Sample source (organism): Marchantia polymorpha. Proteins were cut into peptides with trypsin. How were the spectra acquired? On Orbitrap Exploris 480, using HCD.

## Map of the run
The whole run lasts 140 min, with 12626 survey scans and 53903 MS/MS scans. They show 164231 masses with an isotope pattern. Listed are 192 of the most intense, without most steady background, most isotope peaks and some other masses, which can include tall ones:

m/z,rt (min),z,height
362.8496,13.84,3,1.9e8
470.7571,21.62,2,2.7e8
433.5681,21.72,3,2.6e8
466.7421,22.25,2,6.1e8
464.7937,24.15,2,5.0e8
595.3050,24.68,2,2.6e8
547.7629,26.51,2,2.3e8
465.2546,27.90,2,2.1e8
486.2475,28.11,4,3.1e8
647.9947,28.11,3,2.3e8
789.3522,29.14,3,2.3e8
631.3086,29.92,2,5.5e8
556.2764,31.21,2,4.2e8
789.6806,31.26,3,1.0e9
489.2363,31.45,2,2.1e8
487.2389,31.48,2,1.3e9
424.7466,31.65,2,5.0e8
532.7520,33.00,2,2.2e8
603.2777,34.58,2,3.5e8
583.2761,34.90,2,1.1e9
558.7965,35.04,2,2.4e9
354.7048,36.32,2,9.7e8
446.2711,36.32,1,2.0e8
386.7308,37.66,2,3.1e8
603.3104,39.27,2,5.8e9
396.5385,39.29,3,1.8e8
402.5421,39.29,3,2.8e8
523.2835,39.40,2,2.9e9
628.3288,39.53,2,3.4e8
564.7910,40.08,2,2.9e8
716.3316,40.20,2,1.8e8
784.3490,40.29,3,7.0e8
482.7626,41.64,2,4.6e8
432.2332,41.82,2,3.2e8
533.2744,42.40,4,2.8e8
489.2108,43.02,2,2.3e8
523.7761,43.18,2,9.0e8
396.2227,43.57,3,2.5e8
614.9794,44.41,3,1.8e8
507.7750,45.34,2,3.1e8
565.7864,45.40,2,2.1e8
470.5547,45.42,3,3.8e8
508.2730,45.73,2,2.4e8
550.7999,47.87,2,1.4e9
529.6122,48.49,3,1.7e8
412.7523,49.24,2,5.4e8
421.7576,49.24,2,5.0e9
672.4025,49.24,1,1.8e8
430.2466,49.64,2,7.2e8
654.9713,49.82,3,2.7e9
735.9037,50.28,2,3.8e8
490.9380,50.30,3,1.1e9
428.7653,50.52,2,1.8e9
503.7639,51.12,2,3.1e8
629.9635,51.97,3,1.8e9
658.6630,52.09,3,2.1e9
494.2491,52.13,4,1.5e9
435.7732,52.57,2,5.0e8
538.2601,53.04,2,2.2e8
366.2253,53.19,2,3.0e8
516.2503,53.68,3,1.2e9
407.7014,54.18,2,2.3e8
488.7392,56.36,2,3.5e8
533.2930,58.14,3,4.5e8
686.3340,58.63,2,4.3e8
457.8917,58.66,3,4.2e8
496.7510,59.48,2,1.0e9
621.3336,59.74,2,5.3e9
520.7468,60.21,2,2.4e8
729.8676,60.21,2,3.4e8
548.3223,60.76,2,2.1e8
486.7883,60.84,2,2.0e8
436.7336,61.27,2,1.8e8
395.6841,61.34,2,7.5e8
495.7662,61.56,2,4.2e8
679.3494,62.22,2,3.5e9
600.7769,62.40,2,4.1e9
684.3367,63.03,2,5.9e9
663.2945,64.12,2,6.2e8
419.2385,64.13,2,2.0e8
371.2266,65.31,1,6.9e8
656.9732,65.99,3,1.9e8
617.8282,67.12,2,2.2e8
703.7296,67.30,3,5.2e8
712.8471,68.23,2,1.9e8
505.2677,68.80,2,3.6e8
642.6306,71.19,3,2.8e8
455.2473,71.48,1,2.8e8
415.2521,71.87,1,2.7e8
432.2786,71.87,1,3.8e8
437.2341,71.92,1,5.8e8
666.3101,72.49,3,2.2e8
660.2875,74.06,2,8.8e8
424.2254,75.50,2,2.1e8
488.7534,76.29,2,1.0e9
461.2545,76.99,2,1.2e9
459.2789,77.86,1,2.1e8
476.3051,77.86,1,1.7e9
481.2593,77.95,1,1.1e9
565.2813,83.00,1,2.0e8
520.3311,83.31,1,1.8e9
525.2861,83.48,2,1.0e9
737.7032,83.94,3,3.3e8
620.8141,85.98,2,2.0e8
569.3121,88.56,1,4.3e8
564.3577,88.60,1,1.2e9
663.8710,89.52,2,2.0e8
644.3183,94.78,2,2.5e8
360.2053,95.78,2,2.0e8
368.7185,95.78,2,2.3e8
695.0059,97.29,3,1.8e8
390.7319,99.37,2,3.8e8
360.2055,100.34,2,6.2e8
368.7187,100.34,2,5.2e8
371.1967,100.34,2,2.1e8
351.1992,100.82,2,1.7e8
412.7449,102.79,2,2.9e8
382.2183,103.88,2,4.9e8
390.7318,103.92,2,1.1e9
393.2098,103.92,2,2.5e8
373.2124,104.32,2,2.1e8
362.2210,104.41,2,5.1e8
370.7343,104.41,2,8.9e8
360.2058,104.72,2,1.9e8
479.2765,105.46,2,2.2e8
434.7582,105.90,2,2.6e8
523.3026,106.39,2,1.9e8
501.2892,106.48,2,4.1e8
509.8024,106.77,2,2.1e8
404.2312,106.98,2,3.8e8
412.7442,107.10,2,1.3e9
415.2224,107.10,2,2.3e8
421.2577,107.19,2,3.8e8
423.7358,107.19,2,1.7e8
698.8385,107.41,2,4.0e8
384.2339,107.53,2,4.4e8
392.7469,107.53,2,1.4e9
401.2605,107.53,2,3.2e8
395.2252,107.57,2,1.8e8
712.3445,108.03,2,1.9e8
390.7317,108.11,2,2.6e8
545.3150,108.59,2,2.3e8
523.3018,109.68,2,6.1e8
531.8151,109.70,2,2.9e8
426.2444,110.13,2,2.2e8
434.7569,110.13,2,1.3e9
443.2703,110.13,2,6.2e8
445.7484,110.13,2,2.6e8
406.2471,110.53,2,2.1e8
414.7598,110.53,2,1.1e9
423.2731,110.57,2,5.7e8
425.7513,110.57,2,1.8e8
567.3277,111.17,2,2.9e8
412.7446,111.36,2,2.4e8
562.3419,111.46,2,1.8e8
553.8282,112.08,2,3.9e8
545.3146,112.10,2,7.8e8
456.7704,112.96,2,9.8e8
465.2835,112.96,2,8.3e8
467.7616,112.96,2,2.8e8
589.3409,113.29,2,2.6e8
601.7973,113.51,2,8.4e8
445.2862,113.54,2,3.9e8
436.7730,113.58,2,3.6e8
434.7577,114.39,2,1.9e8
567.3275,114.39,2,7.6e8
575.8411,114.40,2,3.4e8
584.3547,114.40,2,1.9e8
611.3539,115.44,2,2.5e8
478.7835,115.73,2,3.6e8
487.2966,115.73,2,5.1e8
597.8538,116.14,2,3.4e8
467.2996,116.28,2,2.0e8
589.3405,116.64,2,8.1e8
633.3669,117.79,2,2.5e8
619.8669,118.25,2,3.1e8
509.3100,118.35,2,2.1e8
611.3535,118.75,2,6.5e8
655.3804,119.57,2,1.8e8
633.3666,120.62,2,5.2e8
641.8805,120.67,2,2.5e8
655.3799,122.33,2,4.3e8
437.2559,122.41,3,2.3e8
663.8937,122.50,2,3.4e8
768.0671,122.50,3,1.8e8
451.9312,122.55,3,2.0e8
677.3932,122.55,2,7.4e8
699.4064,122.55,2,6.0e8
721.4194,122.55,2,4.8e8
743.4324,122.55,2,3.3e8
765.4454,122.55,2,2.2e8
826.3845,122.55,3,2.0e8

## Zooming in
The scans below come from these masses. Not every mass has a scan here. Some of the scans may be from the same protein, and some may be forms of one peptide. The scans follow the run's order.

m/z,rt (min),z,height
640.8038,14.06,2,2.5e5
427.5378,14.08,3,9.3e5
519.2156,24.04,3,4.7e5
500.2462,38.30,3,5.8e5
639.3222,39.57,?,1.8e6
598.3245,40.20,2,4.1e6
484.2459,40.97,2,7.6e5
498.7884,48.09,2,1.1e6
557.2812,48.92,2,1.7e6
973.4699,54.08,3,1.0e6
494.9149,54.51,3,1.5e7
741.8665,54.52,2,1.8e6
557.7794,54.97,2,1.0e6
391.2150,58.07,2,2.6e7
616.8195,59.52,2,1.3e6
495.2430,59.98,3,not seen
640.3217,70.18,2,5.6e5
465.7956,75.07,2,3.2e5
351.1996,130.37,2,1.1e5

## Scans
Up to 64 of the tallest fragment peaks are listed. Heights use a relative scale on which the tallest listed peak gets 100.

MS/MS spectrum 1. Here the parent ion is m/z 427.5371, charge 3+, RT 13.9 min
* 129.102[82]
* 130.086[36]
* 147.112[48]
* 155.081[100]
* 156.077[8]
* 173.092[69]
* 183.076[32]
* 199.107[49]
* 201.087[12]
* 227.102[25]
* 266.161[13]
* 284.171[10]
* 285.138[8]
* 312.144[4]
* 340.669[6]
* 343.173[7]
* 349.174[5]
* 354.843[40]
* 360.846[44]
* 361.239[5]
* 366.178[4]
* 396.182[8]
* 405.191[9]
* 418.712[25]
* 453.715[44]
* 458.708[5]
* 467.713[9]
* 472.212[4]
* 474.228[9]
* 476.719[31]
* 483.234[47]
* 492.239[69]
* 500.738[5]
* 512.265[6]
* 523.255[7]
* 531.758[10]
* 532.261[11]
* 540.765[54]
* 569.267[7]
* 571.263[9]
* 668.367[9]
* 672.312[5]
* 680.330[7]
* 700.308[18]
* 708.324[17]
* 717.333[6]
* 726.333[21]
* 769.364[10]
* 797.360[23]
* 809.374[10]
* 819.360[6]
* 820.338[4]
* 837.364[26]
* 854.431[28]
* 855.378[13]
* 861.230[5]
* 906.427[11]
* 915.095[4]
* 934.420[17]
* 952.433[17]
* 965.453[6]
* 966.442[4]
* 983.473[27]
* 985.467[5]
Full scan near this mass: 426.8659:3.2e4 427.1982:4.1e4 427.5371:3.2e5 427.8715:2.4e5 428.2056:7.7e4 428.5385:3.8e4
Best candidate: EAPEGERPMHK (confident)
Peaks accounted for:
* 147.112 = y1 +K
* 284.171 = y2 +H
* 512.265 = y4 +PM
* 668.367 = y5 +R
* 854.431 = y7 +GE
* 983.473 = y8 +E
* 492.239 = y8^2
* 540.765 = y9^2 +P
* 360.846 = y9^3
* 201.087 = b2 +EA
* 129.102 = y1-H2O
* 130.086 = y1-NH3
* 266.161 = y2-H2O
* 418.712 = y7-H2O^2
* 965.453 = y8-H2O
* 966.442 = y8-NH3
* 483.234 = y8-H2O^2
* 531.758 = y9-H2O^2
* 183.076 = b2-H2O
* 173.092 = a2
* 343.173 = int(GER)
* 472.212 = int(EGER)
* 569.267 = int(PEGER)
* 532.261 = y9-H2O^2 13C

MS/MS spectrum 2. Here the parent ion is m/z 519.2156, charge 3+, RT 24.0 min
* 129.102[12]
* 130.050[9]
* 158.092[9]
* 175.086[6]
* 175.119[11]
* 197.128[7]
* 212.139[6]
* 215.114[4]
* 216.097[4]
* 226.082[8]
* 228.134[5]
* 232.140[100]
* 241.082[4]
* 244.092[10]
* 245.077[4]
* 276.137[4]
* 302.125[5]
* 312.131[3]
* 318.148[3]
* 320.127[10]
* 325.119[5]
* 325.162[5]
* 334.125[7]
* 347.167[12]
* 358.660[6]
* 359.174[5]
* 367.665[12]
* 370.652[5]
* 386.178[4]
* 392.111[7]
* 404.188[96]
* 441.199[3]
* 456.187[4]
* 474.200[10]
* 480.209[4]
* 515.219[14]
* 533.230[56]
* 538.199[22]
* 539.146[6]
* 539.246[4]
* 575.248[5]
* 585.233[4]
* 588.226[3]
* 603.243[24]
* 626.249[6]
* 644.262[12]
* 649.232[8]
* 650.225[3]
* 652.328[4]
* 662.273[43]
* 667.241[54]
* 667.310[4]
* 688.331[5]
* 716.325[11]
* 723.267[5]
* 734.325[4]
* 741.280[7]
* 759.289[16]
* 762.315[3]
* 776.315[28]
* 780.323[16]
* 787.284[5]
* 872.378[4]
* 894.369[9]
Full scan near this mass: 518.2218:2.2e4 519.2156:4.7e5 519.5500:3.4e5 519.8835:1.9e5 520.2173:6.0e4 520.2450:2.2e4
Best candidate: KM[Oxidation]M[Oxidation]DELNEEGDGR (confident)
Peaks accounted for:
* 175.119 = y1 +R
* 232.140 = y2 +G
* 347.167 = y3 +D
* 404.188 = y4 +G
* 533.230 = y5 +E
* 662.273 = y6 +E
* 776.315 = y7 +N
* 276.137 = b2 +KM[Oxidation]
* 538.199 = b4 +M[Oxidation]D
* 667.241 = b5 +E
* 334.125 = b5^2
* 780.323 = b6 +L
* 894.369 = b7 +N
* 158.092 = y1-NH3
* 215.114 = y2-NH3
* 386.178 = y4-H2O
* 515.219 = y5-H2O
* 644.262 = y6-H2O
* 759.289 = y7-NH3
* 872.378 = y8-NH3
* 212.139 = b2-CH4SO
* 359.174 = b3-CH4SO
* 474.200 = b4-CH4SO
* 603.243 = b5-CH4SO
* 649.232 = b5-H2O
* 325.119 = b5-H2O^2
* 716.325 = b6-CH4SO
* 762.315 = b6-H2O
* 216.097 = int(NE-CO)
* 226.082 = int(NE-H2O)
* 228.134 = int(LN)
* 244.092 = int(NE)
* 245.077 = int(DE)
* 392.111 = int(M[Oxidation]DE)
* 539.146 = int(M[Oxidation]M[Oxidation]DE)

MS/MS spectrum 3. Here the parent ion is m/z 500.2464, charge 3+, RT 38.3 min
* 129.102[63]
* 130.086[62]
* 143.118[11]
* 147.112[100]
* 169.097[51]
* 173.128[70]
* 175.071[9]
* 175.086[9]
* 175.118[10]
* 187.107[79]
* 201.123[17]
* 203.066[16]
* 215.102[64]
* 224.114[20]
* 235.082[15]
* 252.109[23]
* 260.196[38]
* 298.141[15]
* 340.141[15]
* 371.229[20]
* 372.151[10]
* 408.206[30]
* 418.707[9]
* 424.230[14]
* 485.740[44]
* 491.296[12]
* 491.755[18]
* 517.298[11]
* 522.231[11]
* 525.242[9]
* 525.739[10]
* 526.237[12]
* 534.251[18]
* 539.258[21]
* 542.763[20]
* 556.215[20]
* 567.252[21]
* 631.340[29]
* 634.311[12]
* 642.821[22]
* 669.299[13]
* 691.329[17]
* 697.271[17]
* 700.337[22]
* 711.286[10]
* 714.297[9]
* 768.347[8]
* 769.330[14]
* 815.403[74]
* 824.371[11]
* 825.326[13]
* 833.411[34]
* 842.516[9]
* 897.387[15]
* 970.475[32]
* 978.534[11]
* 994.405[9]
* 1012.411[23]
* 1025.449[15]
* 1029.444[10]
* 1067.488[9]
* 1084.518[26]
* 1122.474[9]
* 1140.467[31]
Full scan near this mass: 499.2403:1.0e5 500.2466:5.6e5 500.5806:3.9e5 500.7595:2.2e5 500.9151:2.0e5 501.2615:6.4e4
Best candidate: VDSINHW[Oxidation]NEQIK (fairly confident)
Peaks accounted for:
* 147.112 = y1 +K
* 260.196 = y2 +I
* 517.298 = y4 +EQ
* 631.340 = y5 +N
* 833.411 = y6 +W[Oxidation]
* 970.475 = y7 +H
* 485.740 = y7^2
* 1084.518 = y8 +N
* 542.763 = y8^2
* 642.821 = y10^2 +SI
* 700.337 = y11^2 +D
* 215.102 = b2 +VD
* 129.102 = y1-H2O
* 130.086 = y1-NH3
* 371.229 = y3-NH3
* 815.403 = y6-H2O
* 408.206 = y6-H2O^2
* 1067.488 = y8-NH3
* 534.251 = y8-NH3^2
* 634.311 = y10-NH3^2
* 691.329 = y11-H2O^2
* 187.107 = a2
* 173.128 = int(SI-CO)
* 175.071 = int(DS-CO)
* 201.123 = int(SI)
* 203.066 = int(DS)
* 224.114 = int(NH-CO)
* 252.109 = int(NH)
* 340.141 = int(HW[Oxidation])
* 372.151 = int(NEQ)

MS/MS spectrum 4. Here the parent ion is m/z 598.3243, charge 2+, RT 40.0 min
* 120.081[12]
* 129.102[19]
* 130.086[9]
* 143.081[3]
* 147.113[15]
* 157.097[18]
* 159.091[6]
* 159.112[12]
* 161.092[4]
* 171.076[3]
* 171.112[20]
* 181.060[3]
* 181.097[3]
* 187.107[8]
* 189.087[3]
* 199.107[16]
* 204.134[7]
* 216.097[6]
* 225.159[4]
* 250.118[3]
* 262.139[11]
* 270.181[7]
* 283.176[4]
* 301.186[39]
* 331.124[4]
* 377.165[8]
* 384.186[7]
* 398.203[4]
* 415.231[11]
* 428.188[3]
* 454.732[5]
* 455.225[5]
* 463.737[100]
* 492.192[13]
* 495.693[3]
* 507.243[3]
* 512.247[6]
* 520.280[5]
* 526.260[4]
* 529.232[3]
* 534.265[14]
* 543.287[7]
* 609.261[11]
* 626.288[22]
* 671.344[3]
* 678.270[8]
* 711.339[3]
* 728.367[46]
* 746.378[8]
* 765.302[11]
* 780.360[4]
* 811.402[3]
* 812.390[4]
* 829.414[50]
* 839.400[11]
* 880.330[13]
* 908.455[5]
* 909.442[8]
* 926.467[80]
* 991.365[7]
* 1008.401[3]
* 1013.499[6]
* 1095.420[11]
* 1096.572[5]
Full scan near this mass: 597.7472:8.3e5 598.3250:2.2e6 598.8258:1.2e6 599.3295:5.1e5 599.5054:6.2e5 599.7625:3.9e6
Best candidate: VGLPTGQQNPGK (confident)
Peaks accounted for:
* 147.113 = y1 +K
* 204.134 = y2 +G
* 301.186 = y3 +P
* 415.231 = y4 +N
* 543.287 = y5 +Q
* 671.344 = y6 +Q
* 728.367 = y7 +G
* 829.414 = y8 +T
* 926.467 = y9 +P
* 463.737 = y9^2
* 520.280 = y10^2 +L
* 1096.572 = y11 +G
* 157.097 = b2 +VG
* 270.181 = b3 +L
* 130.086 = y1-NH3
* 187.107 = y2-NH3
* 283.176 = y3-H2O
* 398.203 = y4-NH3
* 526.260 = y5-NH3
* 711.339 = y7-NH3
* 811.402 = y8-H2O
* 812.390 = y8-NH3
* 908.455 = y9-H2O
* 909.442 = y9-NH3
* 454.732 = y9-H2O^2
* 455.225 = y9-NH3^2
* 129.102 = a2
* 171.112 = int(GL)
* 181.097 = int(PT-H2O)
* 199.107 = int(PT)
* 384.186 = int(PTGQ)
* 428.188 = int(GQQN)
* 512.247 = int(PTGQQ)
* 626.288 = int(PTGQQN)
Probably co-isolated: VSQDSWDDDK (2+, m/z 597.75): y2 262.139, y3 377.165, y4 492.192, y5 678.270, y6 765.302, y7 880.330, y9 1095.420

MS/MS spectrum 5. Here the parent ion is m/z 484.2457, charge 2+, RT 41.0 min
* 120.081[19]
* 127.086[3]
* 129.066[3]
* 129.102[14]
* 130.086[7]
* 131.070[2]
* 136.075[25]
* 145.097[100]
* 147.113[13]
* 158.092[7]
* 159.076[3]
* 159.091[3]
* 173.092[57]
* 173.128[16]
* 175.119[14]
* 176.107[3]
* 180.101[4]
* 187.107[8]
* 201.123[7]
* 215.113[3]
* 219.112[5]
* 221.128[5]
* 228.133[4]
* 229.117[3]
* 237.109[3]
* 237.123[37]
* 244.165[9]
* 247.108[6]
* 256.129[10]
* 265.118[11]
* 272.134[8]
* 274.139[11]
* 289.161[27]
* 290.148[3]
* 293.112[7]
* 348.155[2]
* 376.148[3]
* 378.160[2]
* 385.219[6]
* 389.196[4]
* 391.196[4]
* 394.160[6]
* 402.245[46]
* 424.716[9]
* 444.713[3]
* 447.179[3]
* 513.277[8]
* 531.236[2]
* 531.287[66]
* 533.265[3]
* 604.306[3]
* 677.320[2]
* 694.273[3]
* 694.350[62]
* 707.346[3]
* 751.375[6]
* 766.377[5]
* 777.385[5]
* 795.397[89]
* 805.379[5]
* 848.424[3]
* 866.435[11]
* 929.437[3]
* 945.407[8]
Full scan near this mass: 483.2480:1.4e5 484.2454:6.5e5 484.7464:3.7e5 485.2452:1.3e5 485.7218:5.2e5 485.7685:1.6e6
Best candidate: TATYELGGR (confident)
Peaks accounted for:
* 175.119 = y1 +R
* 289.161 = y3 +GG
* 402.245 = y4 +L
* 531.287 = y5 +E
* 694.350 = y6 +Y
* 795.397 = y7 +T
* 866.435 = y8 +A
* 173.092 = b2 +TA
* 274.139 = b3 +T
* 158.092 = y1-NH3
* 215.113 = y2-NH3
* 272.134 = y3-NH3
* 385.219 = y4-NH3
* 513.277 = y5-H2O
* 677.320 = y6-NH3
* 777.385 = y7-H2O
* 389.196 = y7-H2O^2
* 848.424 = y8-H2O
* 424.716 = y8-H2O^2
* 256.129 = b3-H2O
* 145.097 = a2
* 228.133 = int(LGG)
* 237.123 = int(TY-CO)
* 247.108 = int(TY-H2O)
* 265.118 = int(TY)
* 293.112 = int(YE)
* 376.148 = int(TYE-H2O)
* 394.160 = int(TYE)
* 136.075 = immonium Y

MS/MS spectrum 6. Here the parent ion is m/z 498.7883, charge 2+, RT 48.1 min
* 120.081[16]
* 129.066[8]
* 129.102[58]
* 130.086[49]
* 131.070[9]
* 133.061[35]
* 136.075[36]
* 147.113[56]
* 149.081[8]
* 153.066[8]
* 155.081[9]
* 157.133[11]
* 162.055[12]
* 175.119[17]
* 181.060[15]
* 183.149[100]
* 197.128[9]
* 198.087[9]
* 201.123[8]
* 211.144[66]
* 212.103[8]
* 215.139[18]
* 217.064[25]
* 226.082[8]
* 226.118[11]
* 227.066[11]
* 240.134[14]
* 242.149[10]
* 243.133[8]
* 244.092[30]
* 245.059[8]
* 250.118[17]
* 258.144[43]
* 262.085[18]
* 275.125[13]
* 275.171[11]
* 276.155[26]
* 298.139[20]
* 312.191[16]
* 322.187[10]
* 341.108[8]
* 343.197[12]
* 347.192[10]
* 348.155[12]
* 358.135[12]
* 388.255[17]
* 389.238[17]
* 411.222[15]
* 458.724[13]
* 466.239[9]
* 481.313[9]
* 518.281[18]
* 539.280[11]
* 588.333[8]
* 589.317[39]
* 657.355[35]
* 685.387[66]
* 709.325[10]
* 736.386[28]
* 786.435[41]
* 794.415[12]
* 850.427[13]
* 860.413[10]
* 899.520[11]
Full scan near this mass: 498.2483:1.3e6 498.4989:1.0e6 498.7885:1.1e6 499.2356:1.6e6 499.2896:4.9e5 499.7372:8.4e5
Best candidate: PLTPAELQK (confident)
Peaks accounted for:
* 147.113 = y1 +K
* 275.171 = y2 +Q
* 388.255 = y3 +L
* 588.333 = y5 +AE
* 685.387 = y6 +P
* 343.197 = y6^2
* 786.435 = y7 +T
* 899.520 = y8 +L
* 211.144 = b2 +PL
* 312.191 = b3 +T
* 129.102 = y1-H2O
* 130.086 = y1-NH3
* 258.144 = y2-NH3
* 183.149 = a2
* 298.139 = int(PAE)
* 411.222 = int(PAEL)
* 539.280 = int(PAELQ)

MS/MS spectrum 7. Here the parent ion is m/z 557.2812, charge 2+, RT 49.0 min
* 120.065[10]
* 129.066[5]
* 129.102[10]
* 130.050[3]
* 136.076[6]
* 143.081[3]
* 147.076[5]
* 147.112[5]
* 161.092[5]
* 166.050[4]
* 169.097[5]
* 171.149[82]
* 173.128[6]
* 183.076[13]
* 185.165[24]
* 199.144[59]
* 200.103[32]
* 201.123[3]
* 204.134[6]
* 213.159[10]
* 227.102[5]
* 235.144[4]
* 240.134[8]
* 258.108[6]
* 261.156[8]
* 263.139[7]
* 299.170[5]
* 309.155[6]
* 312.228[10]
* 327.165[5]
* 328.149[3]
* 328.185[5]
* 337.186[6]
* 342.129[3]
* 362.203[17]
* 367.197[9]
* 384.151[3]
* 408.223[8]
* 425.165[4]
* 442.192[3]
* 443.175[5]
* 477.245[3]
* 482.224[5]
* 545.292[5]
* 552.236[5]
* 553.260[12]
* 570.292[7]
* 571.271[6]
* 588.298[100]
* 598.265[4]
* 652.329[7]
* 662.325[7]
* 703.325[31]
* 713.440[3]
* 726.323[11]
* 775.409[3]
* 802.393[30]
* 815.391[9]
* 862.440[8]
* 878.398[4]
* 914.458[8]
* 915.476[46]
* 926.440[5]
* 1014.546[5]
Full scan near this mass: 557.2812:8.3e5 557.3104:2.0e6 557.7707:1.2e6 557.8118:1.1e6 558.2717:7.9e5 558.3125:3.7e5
Best candidate: AQVYVADYGK (confident)
Peaks accounted for:
* 147.112 = y1 +K
* 204.134 = y2 +G
* 367.197 = y3 +Y
* 482.224 = y4 +D
* 553.260 = y5 +A
* 652.329 = y6 +V
* 815.391 = y7 +Y
* 914.458 = y8 +V
* 200.103 = b2 +AQ
* 299.170 = b3 +V
* 129.102 = y1-H2O
* 183.076 = b2-NH3
* 136.076 = immonium Y

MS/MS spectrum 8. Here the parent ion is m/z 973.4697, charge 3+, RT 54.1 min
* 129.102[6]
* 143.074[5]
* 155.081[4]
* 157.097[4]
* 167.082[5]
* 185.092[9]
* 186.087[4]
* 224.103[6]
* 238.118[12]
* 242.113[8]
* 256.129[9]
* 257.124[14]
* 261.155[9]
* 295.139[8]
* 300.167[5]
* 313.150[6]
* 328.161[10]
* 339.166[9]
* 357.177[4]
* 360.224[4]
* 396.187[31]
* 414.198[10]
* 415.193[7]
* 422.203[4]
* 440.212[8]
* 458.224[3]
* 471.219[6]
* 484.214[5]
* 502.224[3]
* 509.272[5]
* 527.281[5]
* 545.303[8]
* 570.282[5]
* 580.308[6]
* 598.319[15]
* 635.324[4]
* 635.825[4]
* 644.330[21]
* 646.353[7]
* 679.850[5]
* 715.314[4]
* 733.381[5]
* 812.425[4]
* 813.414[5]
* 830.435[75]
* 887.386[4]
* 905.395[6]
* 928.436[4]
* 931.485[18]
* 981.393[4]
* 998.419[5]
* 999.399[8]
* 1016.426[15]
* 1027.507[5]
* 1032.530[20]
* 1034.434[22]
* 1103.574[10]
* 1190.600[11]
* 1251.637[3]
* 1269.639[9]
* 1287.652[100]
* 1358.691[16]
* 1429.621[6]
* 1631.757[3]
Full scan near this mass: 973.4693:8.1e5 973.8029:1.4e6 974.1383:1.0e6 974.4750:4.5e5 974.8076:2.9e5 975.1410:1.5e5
Best candidate: AANASSSTNTEPGSATLAPSATTPSTGQVNK (confident)
Peaks accounted for:
* 261.155 = y2 +NK
* 360.224 = y3 +V
* 545.303 = y5 +GQ
* 646.353 = y6 +T
* 733.381 = y7 +S
* 830.435 = y8 +P
* 931.485 = y9 +T
* 1032.530 = y10 +T
* 1103.574 = y11 +A
* 1190.600 = y12 +S
* 1287.652 = y13 +P
* 644.330 = y13^2
* 1358.691 = y14 +A
* 679.850 = y14^2
* 257.124 = b3 +AAN
* 328.161 = b4 +A
* 415.193 = b5 +S
* 502.224 = b6 +S
* 905.395 = b10
* 1034.434 = b11 +E
* 1631.757 = b18
* 129.102 = y1-H2O
* 812.425 = y8-H2O
* 813.414 = y8-NH3
* 1269.639 = y13-H2O
* 635.324 = y13-H2O^2
* 484.214 = b6-H2O
* 887.386 = b10-H2O
* 1016.426 = b11-H2O
* 1429.621 = b16-H2O
* 300.167 = a4
* 155.081 = int(PG)
* 157.097 = int(PS-CO)
* 167.082 = int(PS-H2O)
* 185.092 = int(PS)
* 186.087 = int(AN)
* 224.103 = int(PGS-H2O)
* 238.118 = int(APS-H2O)
* 242.113 = int(PGS)
* 256.129 = int(APS)
* 313.150 = int(PGSA)
* 357.177 = int(PSAT)
* 414.198 = int(PGSAT)
* 458.224 = int(PSATT)
* 471.219 = int(PSTGQ)
* 527.281 = int(PGSATL)
* 635.825 = y13-H2O^2 13C

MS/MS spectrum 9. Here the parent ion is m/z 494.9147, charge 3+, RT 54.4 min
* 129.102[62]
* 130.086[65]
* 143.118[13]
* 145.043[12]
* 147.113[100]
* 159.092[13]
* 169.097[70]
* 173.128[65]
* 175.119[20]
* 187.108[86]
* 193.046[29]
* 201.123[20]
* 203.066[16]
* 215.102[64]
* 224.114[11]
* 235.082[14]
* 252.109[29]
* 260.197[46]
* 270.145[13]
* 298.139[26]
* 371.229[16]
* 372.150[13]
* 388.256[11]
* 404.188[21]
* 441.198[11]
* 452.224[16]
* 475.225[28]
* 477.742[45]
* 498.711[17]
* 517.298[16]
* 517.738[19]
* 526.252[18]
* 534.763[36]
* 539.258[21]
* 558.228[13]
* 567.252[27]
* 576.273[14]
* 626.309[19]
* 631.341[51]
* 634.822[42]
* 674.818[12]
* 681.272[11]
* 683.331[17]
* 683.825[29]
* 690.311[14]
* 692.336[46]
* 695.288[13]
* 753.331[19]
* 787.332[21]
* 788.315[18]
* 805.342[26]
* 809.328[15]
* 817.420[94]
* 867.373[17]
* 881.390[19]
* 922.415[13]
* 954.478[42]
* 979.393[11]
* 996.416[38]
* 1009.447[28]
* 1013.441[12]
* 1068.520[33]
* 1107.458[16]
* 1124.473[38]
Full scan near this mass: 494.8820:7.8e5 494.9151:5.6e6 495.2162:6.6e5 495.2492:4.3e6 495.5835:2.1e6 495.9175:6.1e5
Relative to scan 3, this peptide measures about 16.00 Da lighter. Recurring here: scan 3's b2, y1, y2, y4 and y5. Moved by the same mass, divided by the ion's charge: scan 3's y6 to 817.420, y7 to 954.478, y7^2 to 477.742, y8 to 1068.520, y8^2 to 534.763.
Best candidate: VDSINHWNEQIK (confident)
Peaks accounted for:
* 147.113 = y1 +K
* 260.197 = y2 +I
* 388.256 = y3 +Q
* 517.298 = y4 +E
* 631.341 = y5 +N
* 817.420 = y6 +W
* 954.478 = y7 +H
* 477.742 = y7^2
* 1068.520 = y8 +N
* 534.763 = y8^2
* 634.822 = y10^2 +SI
* 692.336 = y11^2 +D
* 215.102 = b2 +VD
* 129.102 = y1-H2O
* 130.086 = y1-NH3
* 371.229 = y3-NH3
* 526.252 = y8-NH3^2
* 626.309 = y10-NH3^2
* 683.331 = y11-H2O^2
* 683.825 = y11-NH3^2
* 187.108 = a2
* 173.128 = int(SI-CO)
* 201.123 = int(SI)
* 203.066 = int(DS)
* 224.114 = int(NH-CO)
* 252.109 = int(NH)
* 372.150 = int(NEQ)
* 452.224 = int(SINH)
* 558.228 = int(WNEQ)
* 159.092 = immonium W

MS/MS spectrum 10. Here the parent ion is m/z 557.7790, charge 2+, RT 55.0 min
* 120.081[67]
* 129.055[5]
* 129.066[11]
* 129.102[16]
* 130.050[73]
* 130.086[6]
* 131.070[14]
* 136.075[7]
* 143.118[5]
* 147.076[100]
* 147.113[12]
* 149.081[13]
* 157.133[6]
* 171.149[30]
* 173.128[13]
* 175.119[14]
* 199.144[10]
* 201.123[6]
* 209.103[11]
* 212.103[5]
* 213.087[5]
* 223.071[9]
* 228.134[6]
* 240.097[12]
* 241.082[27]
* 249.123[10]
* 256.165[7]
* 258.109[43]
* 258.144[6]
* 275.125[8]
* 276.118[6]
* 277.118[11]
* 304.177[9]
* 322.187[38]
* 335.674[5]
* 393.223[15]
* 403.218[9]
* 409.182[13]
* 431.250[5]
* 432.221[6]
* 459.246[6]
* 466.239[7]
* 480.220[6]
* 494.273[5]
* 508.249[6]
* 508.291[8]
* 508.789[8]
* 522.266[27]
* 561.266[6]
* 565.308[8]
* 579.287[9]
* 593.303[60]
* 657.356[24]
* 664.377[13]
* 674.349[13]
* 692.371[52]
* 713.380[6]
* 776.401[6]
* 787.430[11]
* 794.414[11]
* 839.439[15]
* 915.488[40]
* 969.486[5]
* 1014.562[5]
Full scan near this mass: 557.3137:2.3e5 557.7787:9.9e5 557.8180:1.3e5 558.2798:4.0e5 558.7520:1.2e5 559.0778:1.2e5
Best candidate: LAHAEAVFEQ (confident)
Peaks accounted for:
* 147.076 = y1 +Q
* 276.118 = y2 +E
* 322.187 = b3 +LAH
* 393.223 = b4 +A
* 522.266 = b5 +E
* 593.303 = b6 +A
* 692.371 = b7 +V
* 839.439 = b8 +F
* 129.066 = y1-H2O
* 130.050 = y1-NH3
* 258.109 = y2-H2O
* 304.177 = b3-H2O
* 157.133 = a2
* 494.273 = a5
* 565.308 = a6
* 664.377 = a7
* 209.103 = int(AH)
* 249.123 = int(FE-CO)
* 277.118 = int(FE)
* 409.182 = int(AHAE)
* 120.081 = immonium F

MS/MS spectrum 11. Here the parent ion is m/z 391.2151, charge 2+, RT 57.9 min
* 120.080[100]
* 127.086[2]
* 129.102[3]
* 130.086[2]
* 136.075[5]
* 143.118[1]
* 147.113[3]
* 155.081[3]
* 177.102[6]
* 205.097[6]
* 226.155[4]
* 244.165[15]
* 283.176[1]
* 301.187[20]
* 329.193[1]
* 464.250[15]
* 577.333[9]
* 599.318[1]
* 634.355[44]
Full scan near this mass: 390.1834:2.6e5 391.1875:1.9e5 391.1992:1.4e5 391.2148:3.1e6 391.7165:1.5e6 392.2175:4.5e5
Best candidate: FGLYGPK (confident)
Peaks accounted for:
* 147.113 = y1 +K
* 244.165 = y2 +P
* 301.187 = y3 +G
* 464.250 = y4 +Y
* 577.333 = y5 +L
* 634.355 = y6 +G
* 205.097 = b2 +FG
* 129.102 = y1-H2O
* 130.086 = y1-NH3
* 226.155 = y2-H2O
* 283.176 = y3-H2O
* 177.102 = a2
* 127.086 = int(GP-CO)
* 155.081 = int(GP)
* 120.080 = immonium F
* 136.075 = immonium Y

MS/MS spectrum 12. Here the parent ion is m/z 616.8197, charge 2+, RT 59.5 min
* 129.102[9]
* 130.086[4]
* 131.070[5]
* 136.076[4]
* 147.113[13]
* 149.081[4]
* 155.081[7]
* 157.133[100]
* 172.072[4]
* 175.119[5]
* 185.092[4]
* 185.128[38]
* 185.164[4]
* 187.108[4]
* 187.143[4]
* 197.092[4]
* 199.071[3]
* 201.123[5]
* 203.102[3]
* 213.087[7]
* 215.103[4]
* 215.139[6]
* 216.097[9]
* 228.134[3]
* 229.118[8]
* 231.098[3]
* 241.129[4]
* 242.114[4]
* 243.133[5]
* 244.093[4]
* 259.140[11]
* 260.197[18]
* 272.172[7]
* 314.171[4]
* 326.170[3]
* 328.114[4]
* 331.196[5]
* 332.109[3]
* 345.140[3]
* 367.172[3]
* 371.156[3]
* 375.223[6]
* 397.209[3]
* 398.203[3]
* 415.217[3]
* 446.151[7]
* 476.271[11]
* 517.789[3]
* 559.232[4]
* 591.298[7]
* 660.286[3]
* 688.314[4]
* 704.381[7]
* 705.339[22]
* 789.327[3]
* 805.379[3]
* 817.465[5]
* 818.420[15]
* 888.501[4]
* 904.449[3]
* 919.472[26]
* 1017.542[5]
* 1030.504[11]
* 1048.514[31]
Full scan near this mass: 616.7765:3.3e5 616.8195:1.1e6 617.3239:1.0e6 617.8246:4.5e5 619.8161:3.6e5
Best candidate: AIETLNDTDLK (confident)
Peaks accounted for:
* 147.113 = y1 +K
* 260.197 = y2 +L
* 375.223 = y3 +D
* 476.271 = y4 +T
* 591.298 = y5 +D
* 705.339 = y6 +N
* 818.420 = y7 +L
* 919.472 = y8 +T
* 1048.514 = y9 +E
* 185.128 = b2 +AI
* 314.171 = b3 +E
* 415.217 = b4 +T
* 129.102 = y1-H2O
* 130.086 = y1-NH3
* 688.314 = y6-NH3
* 1030.504 = y9-H2O
* 397.209 = b4-H2O
* 157.133 = a2
* 187.143 = int(TL-CO)
* 201.123 = int(DL-CO)
* 203.102 = int(ET-CO)
* 213.087 = int(ET-H2O)
* 215.139 = int(TL)
* 228.134 = int(LN)
* 229.118 = int(DL)
* 231.098 = int(ET)
* 243.133 = int(IE)
* 332.109 = int(DTD)
* 446.151 = int(NDTD)

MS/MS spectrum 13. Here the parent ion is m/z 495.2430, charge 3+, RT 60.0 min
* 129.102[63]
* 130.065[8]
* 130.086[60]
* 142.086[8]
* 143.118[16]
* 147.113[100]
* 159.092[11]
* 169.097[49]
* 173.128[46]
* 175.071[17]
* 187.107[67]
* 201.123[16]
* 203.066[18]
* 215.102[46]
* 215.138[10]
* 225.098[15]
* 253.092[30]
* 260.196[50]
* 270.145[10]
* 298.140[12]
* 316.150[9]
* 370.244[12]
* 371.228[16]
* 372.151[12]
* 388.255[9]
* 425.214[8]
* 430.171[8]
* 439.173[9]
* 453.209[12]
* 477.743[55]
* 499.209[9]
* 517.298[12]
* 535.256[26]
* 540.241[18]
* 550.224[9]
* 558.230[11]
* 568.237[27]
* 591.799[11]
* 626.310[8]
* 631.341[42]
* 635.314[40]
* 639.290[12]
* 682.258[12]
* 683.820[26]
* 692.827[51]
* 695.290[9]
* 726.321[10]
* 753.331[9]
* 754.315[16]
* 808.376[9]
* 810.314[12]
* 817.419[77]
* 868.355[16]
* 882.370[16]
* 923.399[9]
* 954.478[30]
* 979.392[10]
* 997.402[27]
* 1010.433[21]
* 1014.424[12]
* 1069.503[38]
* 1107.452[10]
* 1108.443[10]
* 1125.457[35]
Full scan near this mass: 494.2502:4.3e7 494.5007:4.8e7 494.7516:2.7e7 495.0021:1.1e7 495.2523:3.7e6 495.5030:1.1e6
Relative to scan 9, the neutral mass is about 0.98 Da heavier. Recurring here: that scan's y1, y2, y3, y4, y5, y6, y7 and y7^2. Shifted by that mass, divided by the ion's charge: scan 9's y8 to 1069.503, y8^2 to 535.256, y10^2 to 635.314, y11^2 to 692.827.
Best candidate: VDSIN[Deamidated]HWNEQIK (confident)
Peaks accounted for:
* 147.113 = y1 +K
* 260.196 = y2 +I
* 388.255 = y3 +Q
* 517.298 = y4 +E
* 631.341 = y5 +N
* 817.419 = y6 +W
* 954.478 = y7 +H
* 477.743 = y7^2
* 1069.503 = y8 +N[Deamidated]
* 535.256 = y8^2
* 591.799 = y9^2 +I
* 635.314 = y10^2 +S
* 692.827 = y11^2 +D
* 215.102 = b2 +VD
* 129.102 = y1-H2O
* 130.086 = y1-NH3
* 370.244 = y3-H2O
* 371.228 = y3-NH3
* 626.310 = y10-H2O^2
* 683.820 = y11-H2O^2
* 187.107 = a2
* 173.128 = int(SI-CO)
* 175.071 = int(DS-CO)
* 201.123 = int(SI)
* 203.066 = int(DS)
* 225.098 = int(N[Deamidated]H-CO)
* 253.092 = int(N[Deamidated]H)
* 298.140 = int(DSI-H2O)
* 316.150 = int(DSI)
* 372.151 = int(NEQ)
* 430.171 = int(WNE)
* 439.173 = int(N[Deamidated]HW)
* 453.209 = int(SIN[Deamidated]H)
* 558.230 = int(WNEQ)
* 159.092 = immonium W

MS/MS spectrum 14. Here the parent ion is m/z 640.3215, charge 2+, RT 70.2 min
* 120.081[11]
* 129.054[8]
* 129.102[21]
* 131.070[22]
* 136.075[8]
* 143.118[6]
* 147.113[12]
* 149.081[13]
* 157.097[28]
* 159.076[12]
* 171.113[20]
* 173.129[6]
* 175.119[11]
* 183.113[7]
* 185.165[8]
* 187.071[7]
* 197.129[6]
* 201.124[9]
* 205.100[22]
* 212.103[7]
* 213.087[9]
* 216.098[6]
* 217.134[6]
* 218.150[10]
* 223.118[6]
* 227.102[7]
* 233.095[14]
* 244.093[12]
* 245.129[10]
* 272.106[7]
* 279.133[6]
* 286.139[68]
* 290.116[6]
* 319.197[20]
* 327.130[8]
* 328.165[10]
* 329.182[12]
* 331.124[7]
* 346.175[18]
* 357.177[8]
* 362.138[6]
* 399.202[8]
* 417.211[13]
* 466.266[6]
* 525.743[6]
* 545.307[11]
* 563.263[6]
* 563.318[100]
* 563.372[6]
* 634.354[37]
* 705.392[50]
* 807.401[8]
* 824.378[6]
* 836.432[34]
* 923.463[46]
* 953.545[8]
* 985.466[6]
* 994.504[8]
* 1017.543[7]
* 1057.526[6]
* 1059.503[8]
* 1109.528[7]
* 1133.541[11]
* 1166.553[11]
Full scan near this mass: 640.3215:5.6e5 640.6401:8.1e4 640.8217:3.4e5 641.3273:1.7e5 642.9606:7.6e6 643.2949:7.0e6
Best candidate: LGDASMAAPFTAK (confident)
Peaks accounted for:
* 147.113 = y1 +K
* 218.150 = y2 +A
* 319.197 = y3 +T
* 466.266 = y4 +F
* 563.318 = y5 +P
* 634.354 = y6 +A
* 705.392 = y7 +A
* 836.432 = y8 +M
* 923.463 = y9 +S
* 994.504 = y10 +A
* 1109.528 = y11 +D
* 1166.553 = y12 +G
* 171.113 = b2 +LG
* 286.139 = b3 +D
* 357.177 = b4 +A
* 129.102 = y1-H2O
* 201.124 = y2-NH3
* 545.307 = y5-H2O
* 143.118 = a2
* 329.182 = a4
* 159.076 = int(AS)
* 187.071 = int(DA)
* 217.134 = int(PF-CO)
* 244.093 = int(GDA)
* 245.129 = int(PF)
* 272.106 = int(ASM-H2O)
* 290.116 = int(ASM)
* 328.165 = int(PFT-H2O)
* 331.124 = int(GDAS)
* 346.175 = int(PFT)
* 417.211 = int(APFT)
* 120.081 = immonium F

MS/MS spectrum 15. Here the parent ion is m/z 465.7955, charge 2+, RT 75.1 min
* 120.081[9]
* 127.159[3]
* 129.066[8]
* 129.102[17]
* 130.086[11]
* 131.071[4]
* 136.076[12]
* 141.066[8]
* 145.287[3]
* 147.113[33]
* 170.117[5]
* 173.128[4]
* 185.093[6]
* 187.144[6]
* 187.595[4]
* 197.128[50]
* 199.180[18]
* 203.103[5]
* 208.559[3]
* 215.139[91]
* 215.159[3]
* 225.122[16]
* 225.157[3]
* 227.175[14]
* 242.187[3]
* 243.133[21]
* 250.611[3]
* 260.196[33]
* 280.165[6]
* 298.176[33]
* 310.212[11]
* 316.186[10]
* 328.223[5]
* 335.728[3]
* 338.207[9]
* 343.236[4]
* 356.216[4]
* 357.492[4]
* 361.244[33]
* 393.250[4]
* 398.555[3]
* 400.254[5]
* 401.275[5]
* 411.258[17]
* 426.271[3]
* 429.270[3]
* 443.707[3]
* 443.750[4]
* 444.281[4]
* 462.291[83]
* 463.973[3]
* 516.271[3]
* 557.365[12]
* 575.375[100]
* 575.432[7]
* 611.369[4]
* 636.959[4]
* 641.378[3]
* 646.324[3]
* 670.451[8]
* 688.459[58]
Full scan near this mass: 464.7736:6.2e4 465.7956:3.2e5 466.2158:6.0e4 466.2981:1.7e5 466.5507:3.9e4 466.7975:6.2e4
Best candidate: ELILTTLK (confident)
Peaks accounted for:
* 147.113 = y1 +K
* 260.196 = y2 +L
* 361.244 = y3 +T
* 462.291 = y4 +T
* 575.375 = y5 +L
* 688.459 = y6 +I
* 401.275 = y7^2 +L
* 243.133 = b2 +EL
* 356.216 = b3 +I
* 129.102 = y1-H2O
* 130.086 = y1-NH3
* 242.187 = y2-H2O
* 343.236 = y3-H2O
* 444.281 = y4-H2O
* 557.365 = y5-H2O
* 670.451 = y6-H2O
* 335.728 = y6-H2O^2
* 225.122 = b2-H2O
* 338.207 = b3-H2O
* 215.139 = a2
* 328.223 = a3
* 185.093 = int(TT-H2O)
* 199.180 = int(LI-CO)
* 203.103 = int(TT)
* 227.175 = int(LI)
* 298.176 = int(LTT-H2O)
* 316.186 = int(LTT)
* 429.270 = int(ILTT)

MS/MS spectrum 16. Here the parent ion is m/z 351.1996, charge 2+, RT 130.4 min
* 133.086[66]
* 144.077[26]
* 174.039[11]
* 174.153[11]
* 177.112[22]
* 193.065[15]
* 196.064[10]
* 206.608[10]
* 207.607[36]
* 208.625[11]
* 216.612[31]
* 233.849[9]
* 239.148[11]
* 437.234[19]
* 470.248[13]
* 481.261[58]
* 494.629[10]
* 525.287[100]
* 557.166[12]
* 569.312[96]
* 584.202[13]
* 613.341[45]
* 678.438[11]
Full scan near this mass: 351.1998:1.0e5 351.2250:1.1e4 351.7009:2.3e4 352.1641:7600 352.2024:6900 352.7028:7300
Best candidate: no confident match

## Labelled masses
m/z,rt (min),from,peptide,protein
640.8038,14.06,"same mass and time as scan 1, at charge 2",EAPEGERPMHK,Uncharacterized protein (A0A176WE81)
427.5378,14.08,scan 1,EAPEGERPMHK,Uncharacterized protein (A0A176WE81)
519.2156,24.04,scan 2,KM[Oxidation]M[Oxidation]DELNEEGDGR,Cation-transporting ATPase (A0A176WM28)
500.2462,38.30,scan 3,VDSINHW[Oxidation]NEQIK,Uncharacterized protein (A0A176WE81)
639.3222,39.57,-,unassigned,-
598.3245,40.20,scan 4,VGLPTGQQNPGK,Cation-transporting ATPase (A0A176WM28)
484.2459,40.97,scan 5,TATYELGGR,RRM domain-containing protein (A0A176VJX5)
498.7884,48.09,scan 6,PLTPAELQK,Cation-transporting ATPase (A0A176WM28)
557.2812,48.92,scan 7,AQVYVADYGK,"Altered inheritance of mitochondria protein 24, mitochondrial (A0AAF6BA37)"
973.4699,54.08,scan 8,AANASSSTNTEPGSATLAPSATTPSTGQVNK,Cation-transporting ATPase (A0A176WM28)
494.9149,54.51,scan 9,VDSINHWNEQIK,Uncharacterized protein (A0A176WE81)
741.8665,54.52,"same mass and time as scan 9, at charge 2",VDSINHWNEQIK,Uncharacterized protein (A0A176WE81)
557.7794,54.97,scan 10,LAHAEAVFEQ,Uncharacterized protein (A0A176WE81)
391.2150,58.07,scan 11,FGLYGPK,Uncharacterized protein (A0A176WE81)
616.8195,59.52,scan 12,AIETLNDTDLK,RRM domain-containing protein (A0A176VJX5)
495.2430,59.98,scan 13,VDSIN[Deamidated]HWNEQIK,Uncharacterized protein (A0A176WE81)
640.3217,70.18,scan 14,LGDASMAAPFTAK,Cation-transporting ATPase (A0A176WM28)
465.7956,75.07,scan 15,ELILTTLK,Cation-transporting ATPase (A0A176WM28)
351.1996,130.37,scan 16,unassigned,-

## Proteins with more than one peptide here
- Scans 1, 3, 9, 10, 11 and 13: 4 peptides of Uncharacterized protein (AXG93_537s1040, A0A176WE81). These scans cover residues 248-257, 262-272 and 276-294 of its 757 residues.
- Scans 2, 4, 6, 8, 14 and 15: 6 peptides of Cation-transporting ATPase (AXG93_1200s1680, A0A176WM28). These scans cover residues 817-824, 861-891, 925-936, 949-957, 962-974 and 981-993 of its 1247 residues.
- Scans 5 and 12: 2 peptides of RRM domain-containing protein (AXG93_154s1260, A0A176VJX5). These scans cover residues 248-258 and 453-461 of its 602 residues.